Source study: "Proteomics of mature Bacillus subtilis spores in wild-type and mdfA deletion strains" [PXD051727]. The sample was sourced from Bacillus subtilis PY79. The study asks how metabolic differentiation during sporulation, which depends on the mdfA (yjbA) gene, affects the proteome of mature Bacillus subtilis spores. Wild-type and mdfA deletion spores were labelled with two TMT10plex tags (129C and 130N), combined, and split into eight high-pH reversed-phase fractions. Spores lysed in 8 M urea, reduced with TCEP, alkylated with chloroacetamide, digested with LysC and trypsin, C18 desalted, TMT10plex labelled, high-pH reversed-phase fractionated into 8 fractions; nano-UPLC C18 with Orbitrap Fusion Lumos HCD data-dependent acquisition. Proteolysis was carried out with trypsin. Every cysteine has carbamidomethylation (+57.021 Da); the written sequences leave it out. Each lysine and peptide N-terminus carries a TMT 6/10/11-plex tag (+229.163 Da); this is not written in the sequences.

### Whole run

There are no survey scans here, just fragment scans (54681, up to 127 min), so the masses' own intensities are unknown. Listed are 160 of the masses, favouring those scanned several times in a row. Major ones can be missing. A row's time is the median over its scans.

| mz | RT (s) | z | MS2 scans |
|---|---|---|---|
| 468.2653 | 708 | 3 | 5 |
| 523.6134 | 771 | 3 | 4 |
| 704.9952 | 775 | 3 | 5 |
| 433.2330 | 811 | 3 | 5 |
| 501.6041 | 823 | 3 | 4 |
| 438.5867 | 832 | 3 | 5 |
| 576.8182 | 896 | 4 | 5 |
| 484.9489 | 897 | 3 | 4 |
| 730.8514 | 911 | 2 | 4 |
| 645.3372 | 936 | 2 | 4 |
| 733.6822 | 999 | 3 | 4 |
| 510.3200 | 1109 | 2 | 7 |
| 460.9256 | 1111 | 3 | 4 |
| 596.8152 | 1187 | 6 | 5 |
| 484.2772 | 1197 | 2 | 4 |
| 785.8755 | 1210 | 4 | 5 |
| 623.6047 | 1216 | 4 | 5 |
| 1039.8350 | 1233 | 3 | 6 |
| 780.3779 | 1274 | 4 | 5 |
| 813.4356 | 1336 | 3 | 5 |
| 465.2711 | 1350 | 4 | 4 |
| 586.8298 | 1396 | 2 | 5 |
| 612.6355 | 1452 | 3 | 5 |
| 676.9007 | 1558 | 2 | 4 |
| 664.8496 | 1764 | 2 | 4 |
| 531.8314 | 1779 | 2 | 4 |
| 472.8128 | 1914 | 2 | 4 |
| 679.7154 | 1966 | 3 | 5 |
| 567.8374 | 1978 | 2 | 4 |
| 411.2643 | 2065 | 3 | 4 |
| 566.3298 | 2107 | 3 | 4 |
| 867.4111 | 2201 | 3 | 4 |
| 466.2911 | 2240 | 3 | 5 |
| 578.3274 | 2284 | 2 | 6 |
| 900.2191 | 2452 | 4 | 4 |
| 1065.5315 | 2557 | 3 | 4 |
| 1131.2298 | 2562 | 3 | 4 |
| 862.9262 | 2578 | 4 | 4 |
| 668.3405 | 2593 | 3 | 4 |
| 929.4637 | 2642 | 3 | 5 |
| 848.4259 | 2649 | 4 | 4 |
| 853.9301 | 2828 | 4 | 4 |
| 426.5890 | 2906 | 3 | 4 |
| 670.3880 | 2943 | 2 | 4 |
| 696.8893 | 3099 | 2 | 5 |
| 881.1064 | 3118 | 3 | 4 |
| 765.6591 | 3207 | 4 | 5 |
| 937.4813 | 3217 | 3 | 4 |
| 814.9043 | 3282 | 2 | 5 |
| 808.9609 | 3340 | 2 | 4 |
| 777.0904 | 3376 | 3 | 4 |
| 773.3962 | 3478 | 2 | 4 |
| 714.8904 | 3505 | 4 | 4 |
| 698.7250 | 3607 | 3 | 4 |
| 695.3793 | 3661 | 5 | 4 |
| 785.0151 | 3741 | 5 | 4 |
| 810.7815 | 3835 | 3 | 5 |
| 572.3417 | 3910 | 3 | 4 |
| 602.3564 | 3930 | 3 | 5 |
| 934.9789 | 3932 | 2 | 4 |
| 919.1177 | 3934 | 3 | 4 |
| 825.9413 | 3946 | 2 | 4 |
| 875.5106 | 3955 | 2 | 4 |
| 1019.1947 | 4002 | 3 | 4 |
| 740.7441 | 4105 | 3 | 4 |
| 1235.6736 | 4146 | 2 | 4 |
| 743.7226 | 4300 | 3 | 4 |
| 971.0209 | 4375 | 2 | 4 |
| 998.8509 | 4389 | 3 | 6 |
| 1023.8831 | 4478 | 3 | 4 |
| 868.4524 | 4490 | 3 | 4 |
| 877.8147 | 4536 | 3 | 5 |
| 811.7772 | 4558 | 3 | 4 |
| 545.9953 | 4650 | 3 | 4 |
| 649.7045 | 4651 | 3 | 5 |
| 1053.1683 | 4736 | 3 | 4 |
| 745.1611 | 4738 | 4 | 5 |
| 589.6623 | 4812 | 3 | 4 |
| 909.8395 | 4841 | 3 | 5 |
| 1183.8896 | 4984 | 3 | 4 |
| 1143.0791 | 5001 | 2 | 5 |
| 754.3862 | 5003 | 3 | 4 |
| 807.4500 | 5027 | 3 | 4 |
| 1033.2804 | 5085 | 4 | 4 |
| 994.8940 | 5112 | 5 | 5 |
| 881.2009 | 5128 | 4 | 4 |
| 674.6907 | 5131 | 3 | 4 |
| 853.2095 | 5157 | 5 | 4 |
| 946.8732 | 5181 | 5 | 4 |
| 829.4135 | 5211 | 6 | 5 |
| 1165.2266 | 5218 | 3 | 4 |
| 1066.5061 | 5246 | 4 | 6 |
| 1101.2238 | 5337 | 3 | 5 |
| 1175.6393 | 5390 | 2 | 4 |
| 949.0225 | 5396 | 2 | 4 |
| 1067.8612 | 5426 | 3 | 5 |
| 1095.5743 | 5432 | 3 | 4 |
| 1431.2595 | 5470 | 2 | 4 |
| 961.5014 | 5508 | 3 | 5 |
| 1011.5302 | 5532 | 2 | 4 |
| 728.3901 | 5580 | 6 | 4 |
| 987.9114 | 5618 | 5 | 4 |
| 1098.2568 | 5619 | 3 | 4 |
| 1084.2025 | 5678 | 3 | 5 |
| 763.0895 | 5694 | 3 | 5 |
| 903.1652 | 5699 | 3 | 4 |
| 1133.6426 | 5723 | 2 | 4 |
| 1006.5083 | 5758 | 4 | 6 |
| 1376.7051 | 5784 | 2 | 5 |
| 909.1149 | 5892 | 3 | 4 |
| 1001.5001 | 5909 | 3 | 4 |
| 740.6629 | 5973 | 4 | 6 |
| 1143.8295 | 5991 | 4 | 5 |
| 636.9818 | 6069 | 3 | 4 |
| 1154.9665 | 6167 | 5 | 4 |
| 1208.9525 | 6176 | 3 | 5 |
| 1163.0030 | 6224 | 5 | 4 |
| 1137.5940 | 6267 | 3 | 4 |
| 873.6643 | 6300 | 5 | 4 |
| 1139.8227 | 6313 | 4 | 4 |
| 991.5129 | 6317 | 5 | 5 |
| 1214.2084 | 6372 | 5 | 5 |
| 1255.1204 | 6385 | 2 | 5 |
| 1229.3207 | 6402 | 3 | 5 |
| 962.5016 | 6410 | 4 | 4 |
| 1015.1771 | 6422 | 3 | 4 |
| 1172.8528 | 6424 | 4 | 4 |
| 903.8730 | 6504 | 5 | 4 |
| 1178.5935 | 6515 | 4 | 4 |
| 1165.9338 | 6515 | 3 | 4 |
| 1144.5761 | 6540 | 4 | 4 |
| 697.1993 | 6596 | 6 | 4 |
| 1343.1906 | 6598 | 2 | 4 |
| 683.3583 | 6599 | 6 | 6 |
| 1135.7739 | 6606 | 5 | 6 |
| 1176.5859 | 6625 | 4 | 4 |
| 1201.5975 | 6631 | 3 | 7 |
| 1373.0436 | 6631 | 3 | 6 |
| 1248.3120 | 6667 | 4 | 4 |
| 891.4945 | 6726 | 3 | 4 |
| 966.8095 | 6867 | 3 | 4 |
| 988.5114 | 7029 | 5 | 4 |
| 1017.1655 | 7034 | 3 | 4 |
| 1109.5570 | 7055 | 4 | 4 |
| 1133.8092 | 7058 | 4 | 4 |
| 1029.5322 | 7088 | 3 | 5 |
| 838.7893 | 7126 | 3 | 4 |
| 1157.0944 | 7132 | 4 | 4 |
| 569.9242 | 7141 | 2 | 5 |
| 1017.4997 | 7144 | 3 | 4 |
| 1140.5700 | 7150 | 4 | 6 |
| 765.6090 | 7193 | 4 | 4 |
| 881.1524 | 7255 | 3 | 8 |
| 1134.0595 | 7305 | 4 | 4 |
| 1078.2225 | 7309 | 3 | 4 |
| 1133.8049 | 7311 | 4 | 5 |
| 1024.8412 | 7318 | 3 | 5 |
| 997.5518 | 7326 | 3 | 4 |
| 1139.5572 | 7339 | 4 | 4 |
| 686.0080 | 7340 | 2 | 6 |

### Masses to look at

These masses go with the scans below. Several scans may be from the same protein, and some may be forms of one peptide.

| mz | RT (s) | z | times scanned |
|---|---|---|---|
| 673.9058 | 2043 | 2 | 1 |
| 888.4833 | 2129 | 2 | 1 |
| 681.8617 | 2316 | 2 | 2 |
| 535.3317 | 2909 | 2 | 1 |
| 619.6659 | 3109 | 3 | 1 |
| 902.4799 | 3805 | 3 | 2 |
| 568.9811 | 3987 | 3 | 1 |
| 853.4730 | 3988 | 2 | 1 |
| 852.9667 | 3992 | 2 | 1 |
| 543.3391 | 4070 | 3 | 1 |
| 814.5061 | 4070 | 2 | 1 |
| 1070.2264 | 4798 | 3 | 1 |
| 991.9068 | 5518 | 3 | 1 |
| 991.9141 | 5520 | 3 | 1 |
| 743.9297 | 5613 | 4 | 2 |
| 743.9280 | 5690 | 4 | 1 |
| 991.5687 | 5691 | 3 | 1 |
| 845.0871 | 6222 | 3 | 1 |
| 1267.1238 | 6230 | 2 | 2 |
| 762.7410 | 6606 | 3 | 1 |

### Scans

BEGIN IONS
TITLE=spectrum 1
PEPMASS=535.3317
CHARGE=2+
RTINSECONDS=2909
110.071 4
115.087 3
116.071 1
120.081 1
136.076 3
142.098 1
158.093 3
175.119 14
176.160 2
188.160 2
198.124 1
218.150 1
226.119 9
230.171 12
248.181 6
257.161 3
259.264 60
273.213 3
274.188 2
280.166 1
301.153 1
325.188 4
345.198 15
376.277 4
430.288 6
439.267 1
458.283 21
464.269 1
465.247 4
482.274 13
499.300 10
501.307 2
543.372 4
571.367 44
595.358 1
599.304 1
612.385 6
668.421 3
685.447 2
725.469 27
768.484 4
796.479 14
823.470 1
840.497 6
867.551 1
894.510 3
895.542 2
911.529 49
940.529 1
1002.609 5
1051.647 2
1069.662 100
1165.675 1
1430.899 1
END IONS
Ion assignments: [(175.12, "y1"), (274.19, "y2"), (499.30, "y4"), (612.39, "y5"), (725.47, "y6"), (345.20, "b1"), (458.28, "b2"), (571.37, "b3"), (668.42, "b4"), (796.48, "b5"), (895.54, "b6"), (158.09, "y1-NH3"), (257.16, "y2-NH3"), (482.27, "y4-NH3"), (595.36, "y5-NH3"), (430.29, "a2"), (543.37, "a3"), (768.48, "a5"), (867.55, "a6"), (1069.66, "p"), (325.19, "int(PQV)"), (230.17, "intact tag")]
Best candidate: DILPQVR, firm

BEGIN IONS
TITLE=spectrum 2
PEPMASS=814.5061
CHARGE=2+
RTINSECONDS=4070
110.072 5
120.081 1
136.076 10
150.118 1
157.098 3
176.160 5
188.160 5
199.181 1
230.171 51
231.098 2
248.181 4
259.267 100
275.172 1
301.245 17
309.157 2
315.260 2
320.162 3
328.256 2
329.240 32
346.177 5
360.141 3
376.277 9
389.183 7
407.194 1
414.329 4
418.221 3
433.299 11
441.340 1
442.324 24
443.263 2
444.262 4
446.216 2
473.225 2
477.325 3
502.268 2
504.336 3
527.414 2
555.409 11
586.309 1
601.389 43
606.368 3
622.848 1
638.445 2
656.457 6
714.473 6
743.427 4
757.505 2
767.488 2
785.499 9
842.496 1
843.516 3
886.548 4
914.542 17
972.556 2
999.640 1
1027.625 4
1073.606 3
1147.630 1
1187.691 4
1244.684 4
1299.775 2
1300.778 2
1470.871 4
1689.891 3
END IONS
Ion assignments: [(376.28, "y1"), (433.30, "y2"), (504.34, "y3"), (601.39, "y4"), (714.47, "y5"), (843.52, "y6"), (972.56, "y7"), (1073.61, "y8"), (1299.78, "y10"), (329.24, "b1"), (442.32, "b2"), (555.41, "b3"), (656.46, "b4"), (785.50, "b5"), (914.54, "b6"), (1027.63, "b7"), (638.45, "b4-H2O"), (767.49, "b5-H2O"), (301.25, "a1"), (414.33, "a2"), (527.41, "a3"), (757.51, "a5"), (886.55, "a6"), (231.10, "int(TE)"), (360.14, "int(TEE)"), (473.23, "int(LTEE)"), (230.17, "intact tag"), (1300.78, "y10 M+1")]
Best candidate: VILTEELPAGK, firm

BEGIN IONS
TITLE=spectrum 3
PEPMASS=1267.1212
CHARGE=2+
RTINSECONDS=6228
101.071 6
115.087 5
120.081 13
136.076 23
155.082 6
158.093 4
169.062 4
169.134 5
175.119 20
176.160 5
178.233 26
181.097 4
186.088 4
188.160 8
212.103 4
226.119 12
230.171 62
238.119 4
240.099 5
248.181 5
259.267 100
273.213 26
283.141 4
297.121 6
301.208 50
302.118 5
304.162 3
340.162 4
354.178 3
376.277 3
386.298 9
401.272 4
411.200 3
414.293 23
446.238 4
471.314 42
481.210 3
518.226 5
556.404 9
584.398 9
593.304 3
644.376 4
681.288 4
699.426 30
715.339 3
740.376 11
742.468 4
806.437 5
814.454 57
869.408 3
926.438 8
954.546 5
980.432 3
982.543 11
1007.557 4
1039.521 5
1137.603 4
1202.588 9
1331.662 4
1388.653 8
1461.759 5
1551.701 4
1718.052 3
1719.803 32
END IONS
Ion assignments: [(175.12, "y1"), (304.16, "y2"), (446.24, "y4"), (593.30, "y5"), (740.38, "y6"), (926.44, "y8"), (1039.52, "y9"), (1202.59, "y10"), (1388.65, "y12"), (1719.80, "y15"), (301.21, "b1"), (414.29, "b2"), (471.31, "b3"), (584.40, "b4"), (699.43, "b5"), (814.45, "b6"), (982.54, "b8"), (1331.66, "b11"), (158.09, "y1-NH3"), (273.21, "a1"), (386.30, "a2"), (556.40, "a4"), (954.55, "a8"), (481.21, "int(GEFF)"), (518.23, "int(PAYGE)"), (681.29, "int(PAYGEY)"), (120.08, "immonium F"), (136.08, "immonium Y"), (230.17, "intact tag")]
Best candidate: ALGIDDPAYGEYLGEFFAAER, firm

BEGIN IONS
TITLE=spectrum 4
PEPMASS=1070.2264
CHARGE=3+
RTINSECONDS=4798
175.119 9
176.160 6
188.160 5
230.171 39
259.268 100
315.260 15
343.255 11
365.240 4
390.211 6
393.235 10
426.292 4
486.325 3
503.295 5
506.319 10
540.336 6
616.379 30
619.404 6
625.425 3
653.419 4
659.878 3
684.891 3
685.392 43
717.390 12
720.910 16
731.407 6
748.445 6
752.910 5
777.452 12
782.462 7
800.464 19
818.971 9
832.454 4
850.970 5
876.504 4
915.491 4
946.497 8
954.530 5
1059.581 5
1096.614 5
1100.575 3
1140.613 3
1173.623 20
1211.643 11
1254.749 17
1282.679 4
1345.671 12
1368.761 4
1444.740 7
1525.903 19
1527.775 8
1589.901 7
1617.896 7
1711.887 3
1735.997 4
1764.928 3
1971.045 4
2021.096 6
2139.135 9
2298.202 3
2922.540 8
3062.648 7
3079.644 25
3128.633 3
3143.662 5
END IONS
Ion assignments: [(175.12, "y1"), (390.21, "y4"), (503.30, "y5"), (616.38, "y6"), (731.41, "y7"), (832.45, "y8"), (946.50, "y9"), (1059.58, "y10"), (1173.62, "y11"), (1345.67, "y13"), (1444.74, "y14"), (343.26, "b1"), (659.88, "b7²⁺"), (717.39, "b8²⁺"), (752.91, "b9²⁺"), (1617.90, "b10"), (1764.93, "b11"), (1527.78, "y15-CH4SO"), (426.29, "b2-CH4SO"), (540.34, "b3-CH4SO"), (653.42, "b4-CH4SO"), (782.46, "b5-CH4SO"), (1254.75, "b7-CH4SO"), (315.26, "a1"), (1589.90, "a10"), (230.17, "intact tag")]
Best candidate: LM[Oxidation]NIEKDDAIM[Oxidation]VGDNLNTDILGASR, firm
Probable second peptide in the scan: YLIEQYGGADGELAAALR, charge 2, m/z 1070.07; its peaks: b2 506.32, b3 619.40, b4 748.45, y8 800.46, b5 876.50, y9 915.49, y12 1100.58

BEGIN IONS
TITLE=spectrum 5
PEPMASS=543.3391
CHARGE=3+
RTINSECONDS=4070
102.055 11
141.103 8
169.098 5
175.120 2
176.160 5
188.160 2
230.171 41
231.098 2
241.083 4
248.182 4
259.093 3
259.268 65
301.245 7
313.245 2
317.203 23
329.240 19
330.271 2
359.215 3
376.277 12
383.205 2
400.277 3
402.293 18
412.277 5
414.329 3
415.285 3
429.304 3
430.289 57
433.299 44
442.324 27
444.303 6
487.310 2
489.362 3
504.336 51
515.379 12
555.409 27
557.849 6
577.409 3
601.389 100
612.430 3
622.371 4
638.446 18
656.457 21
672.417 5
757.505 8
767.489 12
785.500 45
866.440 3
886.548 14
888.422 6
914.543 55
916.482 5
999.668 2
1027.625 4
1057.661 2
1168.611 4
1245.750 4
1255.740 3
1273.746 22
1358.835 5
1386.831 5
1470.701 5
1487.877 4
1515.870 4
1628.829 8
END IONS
The same neutral mass as scan 2, at another charge and at about the same time. Shared peaks include that scan's b4, b5, b6, b7, y1, y2, y3 and y4.
Ion assignments: [(376.28, "y1"), (433.30, "y2"), (504.34, "y3"), (601.39, "y4"), (329.24, "b1"), (442.32, "b2"), (555.41, "b3"), (656.46, "b4"), (785.50, "b5"), (914.54, "b6"), (1027.63, "b7"), (487.31, "y3-NH3"), (638.45, "b4-H2O"), (767.49, "b5-H2O"), (301.25, "a1"), (414.33, "a2"), (757.51, "a5"), (886.55, "a6"), (141.10, "int(PA-CO)"), (169.10, "int(PA)"), (231.10, "int(TE)"), (241.08, "int(EE-H2O)"), (259.09, "int(EE)"), (102.06, "immonium E"), (230.17, "intact tag")]
Best candidate: VILTEELPAGK, firm

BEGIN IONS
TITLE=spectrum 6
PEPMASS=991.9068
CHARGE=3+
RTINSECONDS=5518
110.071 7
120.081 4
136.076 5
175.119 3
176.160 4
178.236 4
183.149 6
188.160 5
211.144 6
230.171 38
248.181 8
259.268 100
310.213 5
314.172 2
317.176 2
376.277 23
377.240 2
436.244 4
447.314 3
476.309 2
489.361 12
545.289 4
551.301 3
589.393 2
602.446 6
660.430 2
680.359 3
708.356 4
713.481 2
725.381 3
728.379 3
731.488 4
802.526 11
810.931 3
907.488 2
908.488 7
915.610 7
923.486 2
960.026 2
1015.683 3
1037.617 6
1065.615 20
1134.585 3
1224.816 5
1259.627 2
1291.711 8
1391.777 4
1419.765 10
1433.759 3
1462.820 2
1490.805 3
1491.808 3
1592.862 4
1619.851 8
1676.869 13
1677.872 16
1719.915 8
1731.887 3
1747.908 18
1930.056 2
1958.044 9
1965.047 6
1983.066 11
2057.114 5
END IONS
Ion assignments: [(376.28, "y1"), (489.36, "y2"), (602.45, "y3"), (731.49, "y4"), (802.53, "y5"), (915.61, "y6"), (1224.82, "y9"), (545.29, "b3"), (708.36, "b4"), (1065.62, "b5"), (1291.71, "b7"), (1419.77, "b8"), (1490.81, "b9"), (1619.85, "b10"), (1676.87, "b11"), (1747.91, "b12"), (1958.04, "b14"), (2057.11, "b15"), (713.48, "y4-H2O"), (680.36, "a4"), (1037.62, "a5"), (1391.78, "a8"), (1719.92, "a12"), (1930.06, "a14"), (310.21, "int(PLV)"), (314.17, "int(IAE)"), (136.08, "immonium Y"), (230.17, "intact tag"), (1491.81, "b9 M+1"), (1677.87, "b11 M+1")]
Best candidate: SNNYKPEQAEGAPLVIAEILK isolated at M+2, firm

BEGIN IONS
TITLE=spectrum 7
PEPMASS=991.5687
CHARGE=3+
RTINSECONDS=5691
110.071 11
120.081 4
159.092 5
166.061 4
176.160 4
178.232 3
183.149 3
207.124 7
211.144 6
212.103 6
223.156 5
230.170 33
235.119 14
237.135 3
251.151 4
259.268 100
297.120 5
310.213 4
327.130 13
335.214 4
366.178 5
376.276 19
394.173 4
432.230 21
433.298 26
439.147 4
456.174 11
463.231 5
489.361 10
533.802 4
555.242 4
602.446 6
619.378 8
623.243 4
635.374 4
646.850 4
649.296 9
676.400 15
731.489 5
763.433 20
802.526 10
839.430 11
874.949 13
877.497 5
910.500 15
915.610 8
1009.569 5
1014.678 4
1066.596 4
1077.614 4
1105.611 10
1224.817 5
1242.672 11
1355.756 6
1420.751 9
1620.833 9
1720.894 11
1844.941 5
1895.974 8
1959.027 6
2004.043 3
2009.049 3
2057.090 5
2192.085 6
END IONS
Ion assignments: [(376.28, "y1"), (489.36, "y2"), (602.45, "y3"), (731.49, "y4"), (802.53, "y5"), (915.61, "y6"), (1014.68, "y7"), (1224.82, "y9"), (432.23, "b2"), (1066.60, "b5"), (533.80, "b5²⁺"), (646.85, "b7²⁺"), (1420.75, "b8"), (1620.83, "b10"), (839.43, "b11²⁺"), (874.95, "b12²⁺"), (1959.03, "b14"), (1242.67, "b19²⁺"), (310.21, "int(PLV)"), (555.24, "int(PEQAE)"), (635.37, "int(NYK)"), (230.17, "intact tag")]
Best candidate: SN[Deamidated]NYKPEQAEGAPLVIAEILK, good

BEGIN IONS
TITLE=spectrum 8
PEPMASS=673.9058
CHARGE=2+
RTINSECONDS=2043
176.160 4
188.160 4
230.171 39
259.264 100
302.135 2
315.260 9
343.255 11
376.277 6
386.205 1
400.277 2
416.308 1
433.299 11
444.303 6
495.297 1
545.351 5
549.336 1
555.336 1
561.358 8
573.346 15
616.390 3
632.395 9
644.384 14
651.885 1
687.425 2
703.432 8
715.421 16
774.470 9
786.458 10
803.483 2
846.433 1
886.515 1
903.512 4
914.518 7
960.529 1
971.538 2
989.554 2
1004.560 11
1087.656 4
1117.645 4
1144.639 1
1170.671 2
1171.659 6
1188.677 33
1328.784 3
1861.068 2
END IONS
Ion assignments: [(376.28, "y1"), (433.30, "y2"), (561.36, "y3"), (632.40, "y4"), (703.43, "y5"), (774.47, "y6"), (903.51, "y7"), (1004.56, "y8"), (343.26, "b1"), (444.30, "b2"), (573.35, "b3"), (644.38, "b4"), (715.42, "b5"), (786.46, "b6"), (914.52, "b7"), (971.54, "b8"), (555.34, "b3-H2O"), (315.26, "a1"), (416.31, "a2"), (545.35, "a3"), (616.39, "a4"), (687.43, "a5"), (302.14, "int(TEA)"), (230.17, "intact tag")]
Best candidate: LTEAAAQGK, firm

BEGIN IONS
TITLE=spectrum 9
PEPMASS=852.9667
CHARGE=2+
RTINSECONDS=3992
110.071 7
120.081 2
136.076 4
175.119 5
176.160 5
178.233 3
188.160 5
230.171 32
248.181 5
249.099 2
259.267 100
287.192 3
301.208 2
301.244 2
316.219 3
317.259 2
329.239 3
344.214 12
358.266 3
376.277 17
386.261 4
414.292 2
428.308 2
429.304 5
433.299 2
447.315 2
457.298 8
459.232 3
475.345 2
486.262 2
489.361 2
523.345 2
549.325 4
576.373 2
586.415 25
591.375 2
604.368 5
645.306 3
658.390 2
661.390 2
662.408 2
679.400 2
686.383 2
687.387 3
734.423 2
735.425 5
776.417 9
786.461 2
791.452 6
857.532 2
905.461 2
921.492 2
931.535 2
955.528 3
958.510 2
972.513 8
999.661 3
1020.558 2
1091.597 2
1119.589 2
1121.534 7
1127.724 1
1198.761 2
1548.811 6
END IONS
Ion assignments: [(175.12, "y1"), (734.42, "y6"), (287.19, "b1"), (386.26, "b2"), (549.33, "b3"), (686.38, "b4"), (486.26, "b7²⁺"), (358.27, "a2"), (658.39, "a4"), (110.07, "immonium H"), (120.08, "immonium F"), (136.08, "immonium Y"), (230.17, "intact tag")]
Best candidate: GVYHVADFLAVER, good
Probable second peptide in the scan: VVYAEYVSEATNHPNYEKPIEAAK, charge 4, m/z 853.21; its peaks: y1 376.28, b2 428.31, y2 447.32, b3 591.38, b4 662.41, b5 791.45, y6 857.53

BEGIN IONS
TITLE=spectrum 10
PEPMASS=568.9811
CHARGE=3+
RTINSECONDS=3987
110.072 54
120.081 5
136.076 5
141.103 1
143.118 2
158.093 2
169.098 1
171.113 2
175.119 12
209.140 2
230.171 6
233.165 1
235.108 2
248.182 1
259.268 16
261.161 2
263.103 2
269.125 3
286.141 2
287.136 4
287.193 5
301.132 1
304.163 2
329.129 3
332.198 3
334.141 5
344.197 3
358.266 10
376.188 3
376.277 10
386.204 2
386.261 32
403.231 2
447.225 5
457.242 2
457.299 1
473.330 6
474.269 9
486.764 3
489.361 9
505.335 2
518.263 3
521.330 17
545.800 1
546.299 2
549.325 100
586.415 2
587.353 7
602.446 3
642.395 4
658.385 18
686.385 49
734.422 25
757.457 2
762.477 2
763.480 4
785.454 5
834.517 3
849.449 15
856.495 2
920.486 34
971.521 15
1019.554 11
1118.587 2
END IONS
Same neutral mass as scan 9, in a different charge state and at about the same time. Recurring here: scan 9's b1, b2, b3, b4, y1 and y6.
Ion assignments: [(175.12, "y1"), (304.16, "y2"), (403.23, "y3"), (474.27, "y4"), (587.35, "y5"), (734.42, "y6"), (849.45, "y7"), (920.49, "y8"), (1019.55, "y9"), (287.19, "b1"), (386.26, "b2"), (549.33, "b3"), (686.39, "b4"), (785.45, "b5"), (856.50, "b6"), (971.52, "b7"), (1118.59, "b8"), (158.09, "y1-NH3"), (287.14, "y2-NH3"), (386.20, "y3-NH3"), (457.24, "y4-NH3"), (358.27, "a2"), (521.33, "a3"), (658.39, "a4"), (757.46, "a5"), (143.12, "int(VA-CO)"), (171.11, "int(VA)"), (233.17, "int(FL-CO)"), (235.11, "int(DF-CO)"), (261.16, "int(FL)"), (263.10, "int(DF)"), (286.14, "int(VAD)"), (301.13, "int(YH)"), (332.20, "int(FLA)"), (334.14, "int(ADF)"), (376.19, "int(DFL)"), (447.23, "int(ADFL)"), (110.07, "immonium H"), (120.08, "immonium F"), (136.08, "immonium Y"), (230.17, "intact tag")]
Best candidate: GVYHVADFLAVER, firm

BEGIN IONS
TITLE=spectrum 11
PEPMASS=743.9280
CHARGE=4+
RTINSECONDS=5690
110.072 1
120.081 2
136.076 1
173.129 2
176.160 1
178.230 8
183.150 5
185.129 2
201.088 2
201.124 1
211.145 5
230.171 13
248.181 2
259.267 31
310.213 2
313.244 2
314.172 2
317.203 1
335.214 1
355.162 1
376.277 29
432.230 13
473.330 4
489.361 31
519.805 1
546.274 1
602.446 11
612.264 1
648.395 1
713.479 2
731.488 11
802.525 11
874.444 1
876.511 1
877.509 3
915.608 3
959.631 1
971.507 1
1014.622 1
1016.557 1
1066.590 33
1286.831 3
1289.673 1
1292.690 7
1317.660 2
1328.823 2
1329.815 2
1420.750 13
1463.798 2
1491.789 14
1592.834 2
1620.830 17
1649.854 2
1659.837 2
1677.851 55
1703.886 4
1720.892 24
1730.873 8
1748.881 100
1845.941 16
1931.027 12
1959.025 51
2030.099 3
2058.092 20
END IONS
The same neutral mass as scan 7, at another charge and at about the same time. Recurring here: scan 7's b10, b14, y1, y2, y3, y4, y5 and y6.
Ion assignments: [(376.28, "y1"), (489.36, "y2"), (602.45, "y3"), (731.49, "y4"), (802.53, "y5"), (915.61, "y6"), (317.20, "b1"), (432.23, "b2"), (546.27, "b3"), (1066.59, "b5"), (1292.69, "b7"), (1420.75, "b8"), (1491.79, "b9"), (1620.83, "b10"), (1677.85, "b11"), (1748.88, "b12"), (1845.94, "b13"), (1959.03, "b14"), (2058.09, "b15"), (713.48, "y4-H2O"), (1659.84, "b11-H2O"), (1730.87, "b12-H2O"), (971.51, "b14-NH3²⁺"), (1463.80, "a9"), (1592.83, "a10"), (1649.85, "a11"), (1720.89, "a12"), (1931.03, "a14"), (2030.10, "a15"), (183.15, "int(PL-CO)"), (185.13, "int(IA)"), (201.09, "int(AE)"), (211.15, "int(PL)"), (310.21, "int(PLV)"), (314.17, "int(IAE)"), (355.16, "int(PEQ)"), (612.26, "int(PEQAEG)"), (136.08, "immonium Y"), (230.17, "intact tag")]
Best candidate: SN[Deamidated]NYKPEQAEGAPLVIAEILK, good

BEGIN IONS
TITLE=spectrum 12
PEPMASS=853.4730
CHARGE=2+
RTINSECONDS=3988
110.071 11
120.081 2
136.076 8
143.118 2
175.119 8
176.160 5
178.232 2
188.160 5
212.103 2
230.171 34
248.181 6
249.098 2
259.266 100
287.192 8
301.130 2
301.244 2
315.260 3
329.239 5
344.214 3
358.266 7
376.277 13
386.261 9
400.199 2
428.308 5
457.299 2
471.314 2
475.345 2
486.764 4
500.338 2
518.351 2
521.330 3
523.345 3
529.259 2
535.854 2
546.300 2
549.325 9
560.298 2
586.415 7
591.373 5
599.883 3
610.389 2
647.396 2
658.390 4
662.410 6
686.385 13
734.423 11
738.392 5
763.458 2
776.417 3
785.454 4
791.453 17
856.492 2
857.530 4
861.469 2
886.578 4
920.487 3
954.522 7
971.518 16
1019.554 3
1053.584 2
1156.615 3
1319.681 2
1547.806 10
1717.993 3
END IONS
Ion assignments: [(175.12, "y1"), (734.42, "y6"), (920.49, "y8"), (1019.55, "y9"), (1156.62, "y10"), (1319.68, "y11"), (287.19, "b1"), (386.26, "b2"), (549.33, "b3"), (686.39, "b4"), (785.45, "b5"), (856.49, "b6"), (971.52, "b7"), (358.27, "a2"), (521.33, "a3"), (658.39, "a4"), (400.20, "int(VYH)"), (110.07, "immonium H"), (120.08, "immonium F"), (136.08, "immonium Y"), (230.17, "intact tag")]
Best candidate: GVYHVADFLAVER isolated at M+1, firm

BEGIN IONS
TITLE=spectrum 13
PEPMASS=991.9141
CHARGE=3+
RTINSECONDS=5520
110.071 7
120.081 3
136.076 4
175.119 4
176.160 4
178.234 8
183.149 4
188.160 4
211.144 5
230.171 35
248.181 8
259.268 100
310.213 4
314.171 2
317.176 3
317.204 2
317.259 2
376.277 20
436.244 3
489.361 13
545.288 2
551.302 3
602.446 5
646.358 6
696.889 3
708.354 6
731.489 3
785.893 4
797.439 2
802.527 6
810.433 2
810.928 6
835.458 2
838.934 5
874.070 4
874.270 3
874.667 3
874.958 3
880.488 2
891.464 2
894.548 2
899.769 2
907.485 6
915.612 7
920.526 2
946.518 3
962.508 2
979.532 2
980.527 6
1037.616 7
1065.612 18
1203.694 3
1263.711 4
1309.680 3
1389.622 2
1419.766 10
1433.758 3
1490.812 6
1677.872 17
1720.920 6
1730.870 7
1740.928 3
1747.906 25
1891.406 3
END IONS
Ion assignments: [(376.28, "y1"), (489.36, "y2"), (602.45, "y3"), (731.49, "y4"), (802.53, "y5"), (915.61, "y6"), (317.20, "b1"), (545.29, "b3"), (708.35, "b4"), (1065.61, "b5"), (646.36, "b7²⁺"), (1419.77, "b8"), (1490.81, "b9"), (810.43, "b10²⁺"), (838.93, "b11²⁺"), (1747.91, "b12"), (979.53, "b14²⁺"), (1730.87, "b12-NH3"), (1037.62, "a5"), (310.21, "int(PLV)"), (314.17, "int(IAE)"), (136.08, "immonium Y"), (230.17, "intact tag"), (810.93, "b10²⁺ M+1")]
Best candidate: SNNYKPEQAEGAPLVIAEILK isolated at M+2, firm

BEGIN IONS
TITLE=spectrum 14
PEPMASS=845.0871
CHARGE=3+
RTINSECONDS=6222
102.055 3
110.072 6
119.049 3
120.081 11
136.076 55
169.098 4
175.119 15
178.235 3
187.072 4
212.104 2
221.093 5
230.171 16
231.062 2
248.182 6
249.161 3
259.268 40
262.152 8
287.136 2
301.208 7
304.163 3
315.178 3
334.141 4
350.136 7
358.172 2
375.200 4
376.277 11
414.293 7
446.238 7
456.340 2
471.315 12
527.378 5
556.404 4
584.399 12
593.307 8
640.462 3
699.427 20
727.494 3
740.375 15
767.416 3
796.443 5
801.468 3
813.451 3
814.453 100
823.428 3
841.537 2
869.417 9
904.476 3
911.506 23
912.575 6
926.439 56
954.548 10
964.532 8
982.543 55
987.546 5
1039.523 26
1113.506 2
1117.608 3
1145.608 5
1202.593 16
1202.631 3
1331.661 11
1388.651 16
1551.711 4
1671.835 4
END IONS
The same neutral mass as scan 3, in a different charge state and at about the same time. Shared peaks include that scan's y2, y4, y5, y6, y8, y9, y10 and y12.
Ion assignments: [(175.12, "y1"), (304.16, "y2"), (375.20, "y3"), (446.24, "y4"), (593.31, "y5"), (740.38, "y6"), (869.42, "y7"), (926.44, "y8"), (1039.52, "y9"), (1202.59, "y10"), (1388.65, "y12"), (1551.71, "y13"), (301.21, "b1"), (414.29, "b2"), (471.32, "b3"), (584.40, "b4"), (699.43, "b5"), (814.45, "b6"), (911.51, "b7"), (982.54, "b8"), (1145.61, "b9"), (1202.63, "b10"), (1331.66, "b11"), (287.14, "y2-NH3"), (358.17, "y3-NH3"), (796.44, "b6-H2O"), (964.53, "b8-H2O"), (556.40, "a4"), (954.55, "a8"), (1117.61, "a9"), (169.10, "int(PA)"), (187.07, "int(GE)"), (221.09, "int(YG)"), (231.06, "int(DD)"), (334.14, "int(GEF)"), (350.14, "int(YGE)"), (102.06, "immonium E"), (120.08, "immonium F"), (136.08, "immonium Y"), (230.17, "intact tag")]
Best candidate: ALGIDDPAYGEYLGEFFAAER, firm

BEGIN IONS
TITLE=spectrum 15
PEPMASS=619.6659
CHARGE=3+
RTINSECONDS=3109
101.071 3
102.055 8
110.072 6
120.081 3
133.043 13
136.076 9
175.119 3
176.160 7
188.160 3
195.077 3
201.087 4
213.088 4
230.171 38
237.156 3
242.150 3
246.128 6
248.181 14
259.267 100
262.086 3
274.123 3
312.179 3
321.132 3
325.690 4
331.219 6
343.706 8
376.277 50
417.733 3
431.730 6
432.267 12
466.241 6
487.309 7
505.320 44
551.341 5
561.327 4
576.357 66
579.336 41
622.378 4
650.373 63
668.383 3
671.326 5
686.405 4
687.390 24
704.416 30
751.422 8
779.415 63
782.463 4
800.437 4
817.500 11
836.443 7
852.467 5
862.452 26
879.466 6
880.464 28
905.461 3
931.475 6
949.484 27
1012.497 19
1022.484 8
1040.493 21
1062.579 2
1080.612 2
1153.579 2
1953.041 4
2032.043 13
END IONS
Ion assignments: [(376.28, "y1"), (505.32, "y2"), (576.36, "y3"), (704.42, "y4"), (817.50, "y5"), (331.22, "b1"), (432.27, "b2"), (579.34, "b3"), (650.37, "b4"), (779.42, "b5"), (880.46, "b6"), (1040.49, "b7"), (1153.58, "b8"), (487.31, "y2-H2O"), (686.41, "y4-H2O"), (687.39, "y4-NH3"), (343.71, "y4-H2O²⁺"), (561.33, "b3-H2O"), (862.45, "b6-H2O"), (1022.48, "b7-H2O"), (551.34, "a3"), (622.38, "a4"), (751.42, "a5"), (852.47, "a6"), (1012.50, "a7"), (201.09, "int(AE)"), (242.15, "int(LQ)"), (246.13, "int(CL-CO)"), (262.09, "int(TC)"), (274.12, "int(CL)"), (101.07, "immonium Q"), (102.06, "immonium E"), (120.08, "immonium F"), (133.04, "immonium C(cam)"), (230.17, "intact tag")]
Best candidate: TTFAETCLQAEK, firm

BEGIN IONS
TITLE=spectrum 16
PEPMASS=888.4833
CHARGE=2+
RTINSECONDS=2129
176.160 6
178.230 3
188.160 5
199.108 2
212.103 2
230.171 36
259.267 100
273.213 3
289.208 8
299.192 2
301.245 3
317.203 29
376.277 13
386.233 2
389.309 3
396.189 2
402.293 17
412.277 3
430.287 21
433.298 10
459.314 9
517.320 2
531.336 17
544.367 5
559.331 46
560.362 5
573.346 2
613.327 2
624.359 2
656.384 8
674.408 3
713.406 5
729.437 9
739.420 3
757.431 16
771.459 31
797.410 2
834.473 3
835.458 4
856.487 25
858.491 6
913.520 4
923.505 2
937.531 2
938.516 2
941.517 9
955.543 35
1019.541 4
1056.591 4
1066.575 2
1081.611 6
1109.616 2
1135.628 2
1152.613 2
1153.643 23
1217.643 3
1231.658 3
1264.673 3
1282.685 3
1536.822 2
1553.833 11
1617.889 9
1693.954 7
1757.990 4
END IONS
Ion assignments: [(376.28, "y1"), (624.36, "y3"), (835.46, "y5"), (1019.54, "y7"), (1217.64, "y9"), (317.20, "b1"), (430.29, "b2"), (559.33, "b3"), (656.38, "b4"), (757.43, "b5"), (941.52, "b7"), (1152.61, "b9"), (459.31, "y2-CH4SO"), (560.36, "y3-CH4SO"), (674.41, "y4-CH4SO"), (771.46, "y5-CH4SO"), (858.49, "y6-CH4SO"), (955.54, "y7-CH4SO"), (1056.59, "y8-CH4SO"), (1153.64, "y9-CH4SO"), (1282.69, "y10-CH4SO"), (412.28, "b2-H2O"), (739.42, "b5-H2O"), (923.51, "b7-H2O"), (289.21, "a1"), (402.29, "a2"), (531.34, "a3"), (729.44, "a5"), (913.52, "a7"), (856.49, "p-CH4SO²⁺"), (396.19, "int(PSPN)"), (230.17, "intact tag")]
Best candidate: SIEPTPSPNTM[Oxidation]K, firm

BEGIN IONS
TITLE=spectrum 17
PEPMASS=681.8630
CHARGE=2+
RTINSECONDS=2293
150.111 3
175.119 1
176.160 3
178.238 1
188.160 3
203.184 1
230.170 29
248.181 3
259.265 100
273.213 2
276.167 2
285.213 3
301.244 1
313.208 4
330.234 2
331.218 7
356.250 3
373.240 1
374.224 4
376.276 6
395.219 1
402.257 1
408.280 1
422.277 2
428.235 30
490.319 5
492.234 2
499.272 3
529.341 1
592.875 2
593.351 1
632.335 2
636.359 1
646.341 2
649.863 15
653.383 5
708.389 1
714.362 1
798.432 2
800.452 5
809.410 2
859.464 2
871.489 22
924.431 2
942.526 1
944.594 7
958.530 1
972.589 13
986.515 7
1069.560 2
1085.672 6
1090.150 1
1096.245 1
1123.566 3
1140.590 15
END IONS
Ion assignments: [(175.12, "y1"), (871.49, "y5"), (986.52, "y6"), (492.23, "b2"), (428.24, "b2-CH4SO"), (649.86, "p-CH4SO²⁺"), (230.17, "intact tag")]
Best candidate: M[Oxidation]DSKDHR, speculative

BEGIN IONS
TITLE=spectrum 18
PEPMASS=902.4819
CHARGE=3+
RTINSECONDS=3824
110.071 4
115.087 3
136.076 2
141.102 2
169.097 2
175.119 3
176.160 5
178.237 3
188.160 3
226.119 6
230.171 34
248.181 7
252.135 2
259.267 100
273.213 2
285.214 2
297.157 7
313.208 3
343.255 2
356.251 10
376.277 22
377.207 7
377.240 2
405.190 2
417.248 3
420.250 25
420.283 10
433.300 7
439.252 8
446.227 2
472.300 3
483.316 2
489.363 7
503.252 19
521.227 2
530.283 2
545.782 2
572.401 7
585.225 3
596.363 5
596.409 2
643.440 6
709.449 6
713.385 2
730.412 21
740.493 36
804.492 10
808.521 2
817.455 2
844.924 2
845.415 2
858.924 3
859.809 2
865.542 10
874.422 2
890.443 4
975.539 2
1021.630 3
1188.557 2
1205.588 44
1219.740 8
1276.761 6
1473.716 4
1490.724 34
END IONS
Ion assignments: [(376.28, "y1"), (489.36, "y2"), (804.49, "y5"), (730.41, "b5"), (890.44, "b6"), (545.78, "b8²⁺"), (1205.59, "b9"), (1490.72, "b12"), (572.40, "y3-CH4SO"), (643.44, "y4-CH4SO"), (740.49, "y5-CH4SO"), (713.39, "b5-NH3"), (1188.56, "b9-NH3"), (297.16, "int(PQA)"), (230.17, "intact tag")]
Best candidate: RTAGDCLSDIGDPQAIPAM[Oxidation]IK isolated at M+2, good

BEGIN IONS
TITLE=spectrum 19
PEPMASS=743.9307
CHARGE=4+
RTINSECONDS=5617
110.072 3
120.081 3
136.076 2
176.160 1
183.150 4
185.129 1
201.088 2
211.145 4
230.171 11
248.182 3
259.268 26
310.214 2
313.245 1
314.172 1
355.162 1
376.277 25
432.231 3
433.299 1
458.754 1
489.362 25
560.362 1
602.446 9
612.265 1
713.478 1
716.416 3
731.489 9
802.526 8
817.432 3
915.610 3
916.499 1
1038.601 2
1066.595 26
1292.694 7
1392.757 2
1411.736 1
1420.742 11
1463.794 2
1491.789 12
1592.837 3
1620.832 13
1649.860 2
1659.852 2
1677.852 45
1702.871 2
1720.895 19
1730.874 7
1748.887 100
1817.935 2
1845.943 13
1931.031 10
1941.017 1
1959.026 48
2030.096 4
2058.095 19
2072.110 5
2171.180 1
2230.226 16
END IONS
The same neutral mass as scan 7, at another charge. The peaks in common include that scan's b10, b14, y1, y2, y3, y4, y5 and y6.
Ion assignments: [(376.28, "y1"), (489.36, "y2"), (602.45, "y3"), (731.49, "y4"), (802.53, "y5"), (915.61, "y6"), (432.23, "b2"), (1066.60, "b5"), (1292.69, "b7"), (1420.74, "b8"), (1491.79, "b9"), (1620.83, "b10"), (1677.85, "b11"), (1748.89, "b12"), (1845.94, "b13"), (1959.03, "b14"), (2058.10, "b15"), (2171.18, "b16"), (713.48, "y4-H2O"), (1659.85, "b11-H2O"), (1730.87, "b12-H2O"), (1941.02, "b14-H2O"), (1038.60, "a5"), (1392.76, "a8"), (1463.79, "a9"), (1592.84, "a10"), (1649.86, "a11"), (1720.90, "a12"), (1931.03, "a14"), (2030.10, "a15"), (183.15, "int(PL-CO)"), (185.13, "int(IA)"), (201.09, "int(AE)"), (211.15, "int(PL)"), (310.21, "int(PLV)"), (314.17, "int(IAE)"), (355.16, "int(PEQ)"), (612.27, "int(PEQAEG)"), (136.08, "immonium Y"), (230.17, "intact tag")]
Best candidate: SN[Deamidated]NYKPEQAEGAPLVIAEILK, good; else SNN[Deamidated]YKPEQAEGAPLVIAEILK, speculative

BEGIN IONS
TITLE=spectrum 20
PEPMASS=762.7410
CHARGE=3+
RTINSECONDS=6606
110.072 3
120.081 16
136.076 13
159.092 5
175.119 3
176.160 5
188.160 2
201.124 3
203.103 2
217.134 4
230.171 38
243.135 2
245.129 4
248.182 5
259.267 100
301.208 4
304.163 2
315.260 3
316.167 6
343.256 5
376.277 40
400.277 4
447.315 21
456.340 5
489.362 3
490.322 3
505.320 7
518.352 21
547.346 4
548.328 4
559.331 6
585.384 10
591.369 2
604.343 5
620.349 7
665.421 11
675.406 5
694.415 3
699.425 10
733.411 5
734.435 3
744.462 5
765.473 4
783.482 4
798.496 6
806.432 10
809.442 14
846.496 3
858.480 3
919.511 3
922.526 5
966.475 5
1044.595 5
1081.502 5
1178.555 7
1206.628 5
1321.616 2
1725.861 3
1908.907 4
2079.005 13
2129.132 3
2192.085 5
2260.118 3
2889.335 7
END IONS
Ion assignments: [(376.28, "y1"), (505.32, "y2"), (620.35, "y3"), (806.43, "y4"), (919.51, "y5"), (301.21, "b1"), (400.28, "b2"), (547.35, "b3"), (694.42, "b4"), (809.44, "b5"), (922.53, "b6"), (120.08, "immonium F"), (159.09, "immonium W"), (230.17, "intact tag")]
Best candidate: AVFFDLDDTLLWDEK isolated at M+1, firm

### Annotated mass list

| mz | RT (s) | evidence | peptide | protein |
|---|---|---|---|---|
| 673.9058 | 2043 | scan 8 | LTEAAAQGK | ypgR |
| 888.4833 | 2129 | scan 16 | SIEPTPSPNTM[Oxidation]K | ypgR |
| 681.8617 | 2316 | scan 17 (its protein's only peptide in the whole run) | M[Oxidation]DSKDHR (only a guess) | dgkA, if the peptide is right (rests on one peptide) |
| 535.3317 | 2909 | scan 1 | DILPQVR | ypgR |
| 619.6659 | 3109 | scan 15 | TTFAETCLQAEK | serB |
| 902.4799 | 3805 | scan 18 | RTAGDCLSDIGDPQAIPAM[Oxidation]IK isolated at M+2 | ypgR |
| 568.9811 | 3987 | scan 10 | GVYHVADFLAVER | ypgR |
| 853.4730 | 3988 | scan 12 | GVYHVADFLAVER isolated at M+1 | ypgR |
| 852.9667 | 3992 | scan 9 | GVYHVADFLAVER | ypgR |
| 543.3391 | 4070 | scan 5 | VILTEELPAGK | ypgR |
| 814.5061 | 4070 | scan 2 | VILTEELPAGK | ypgR |
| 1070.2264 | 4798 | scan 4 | LM[Oxidation]NIEKDDAIM[Oxidation]VGDNLNTDILGASR | serB |
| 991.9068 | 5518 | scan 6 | SNNYKPEQAEGAPLVIAEILK isolated at M+2 | ypgR |
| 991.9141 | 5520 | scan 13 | SNNYKPEQAEGAPLVIAEILK isolated at M+2 | ypgR |
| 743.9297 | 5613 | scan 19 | SN[Deamidated]NYKPEQAEGAPLVIAEILK (site uncertain) | ypgR |
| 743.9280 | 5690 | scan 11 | SN[Deamidated]NYKPEQAEGAPLVIAEILK | ypgR |
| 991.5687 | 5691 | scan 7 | SN[Deamidated]NYKPEQAEGAPLVIAEILK | ypgR |
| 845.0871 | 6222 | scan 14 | ALGIDDPAYGEYLGEFFAAER | serB |
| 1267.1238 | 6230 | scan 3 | ALGIDDPAYGEYLGEFFAAER | serB |
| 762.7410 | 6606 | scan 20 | AVFFDLDDTLLWDEK isolated at M+1 | serB |

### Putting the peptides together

- Scans 1, 2, 5, 6, 7, 8, 9, 10, 11, 12, 13, 16, 18 and 19: 7 peptides of Uncharacterized protein YpgR (ypgR, P54169). These scans cover residues 5-48, 54-66, 74-80, 188-196 and 284-304 of its 377 residues.
- Scans 3, 4, 14, 15 and 20: 4 peptides of Phosphoserine phosphatase (serB, P94512). These scans cover residues 3-17, 21-32, 106-126 and 199-223 of its 260 residues.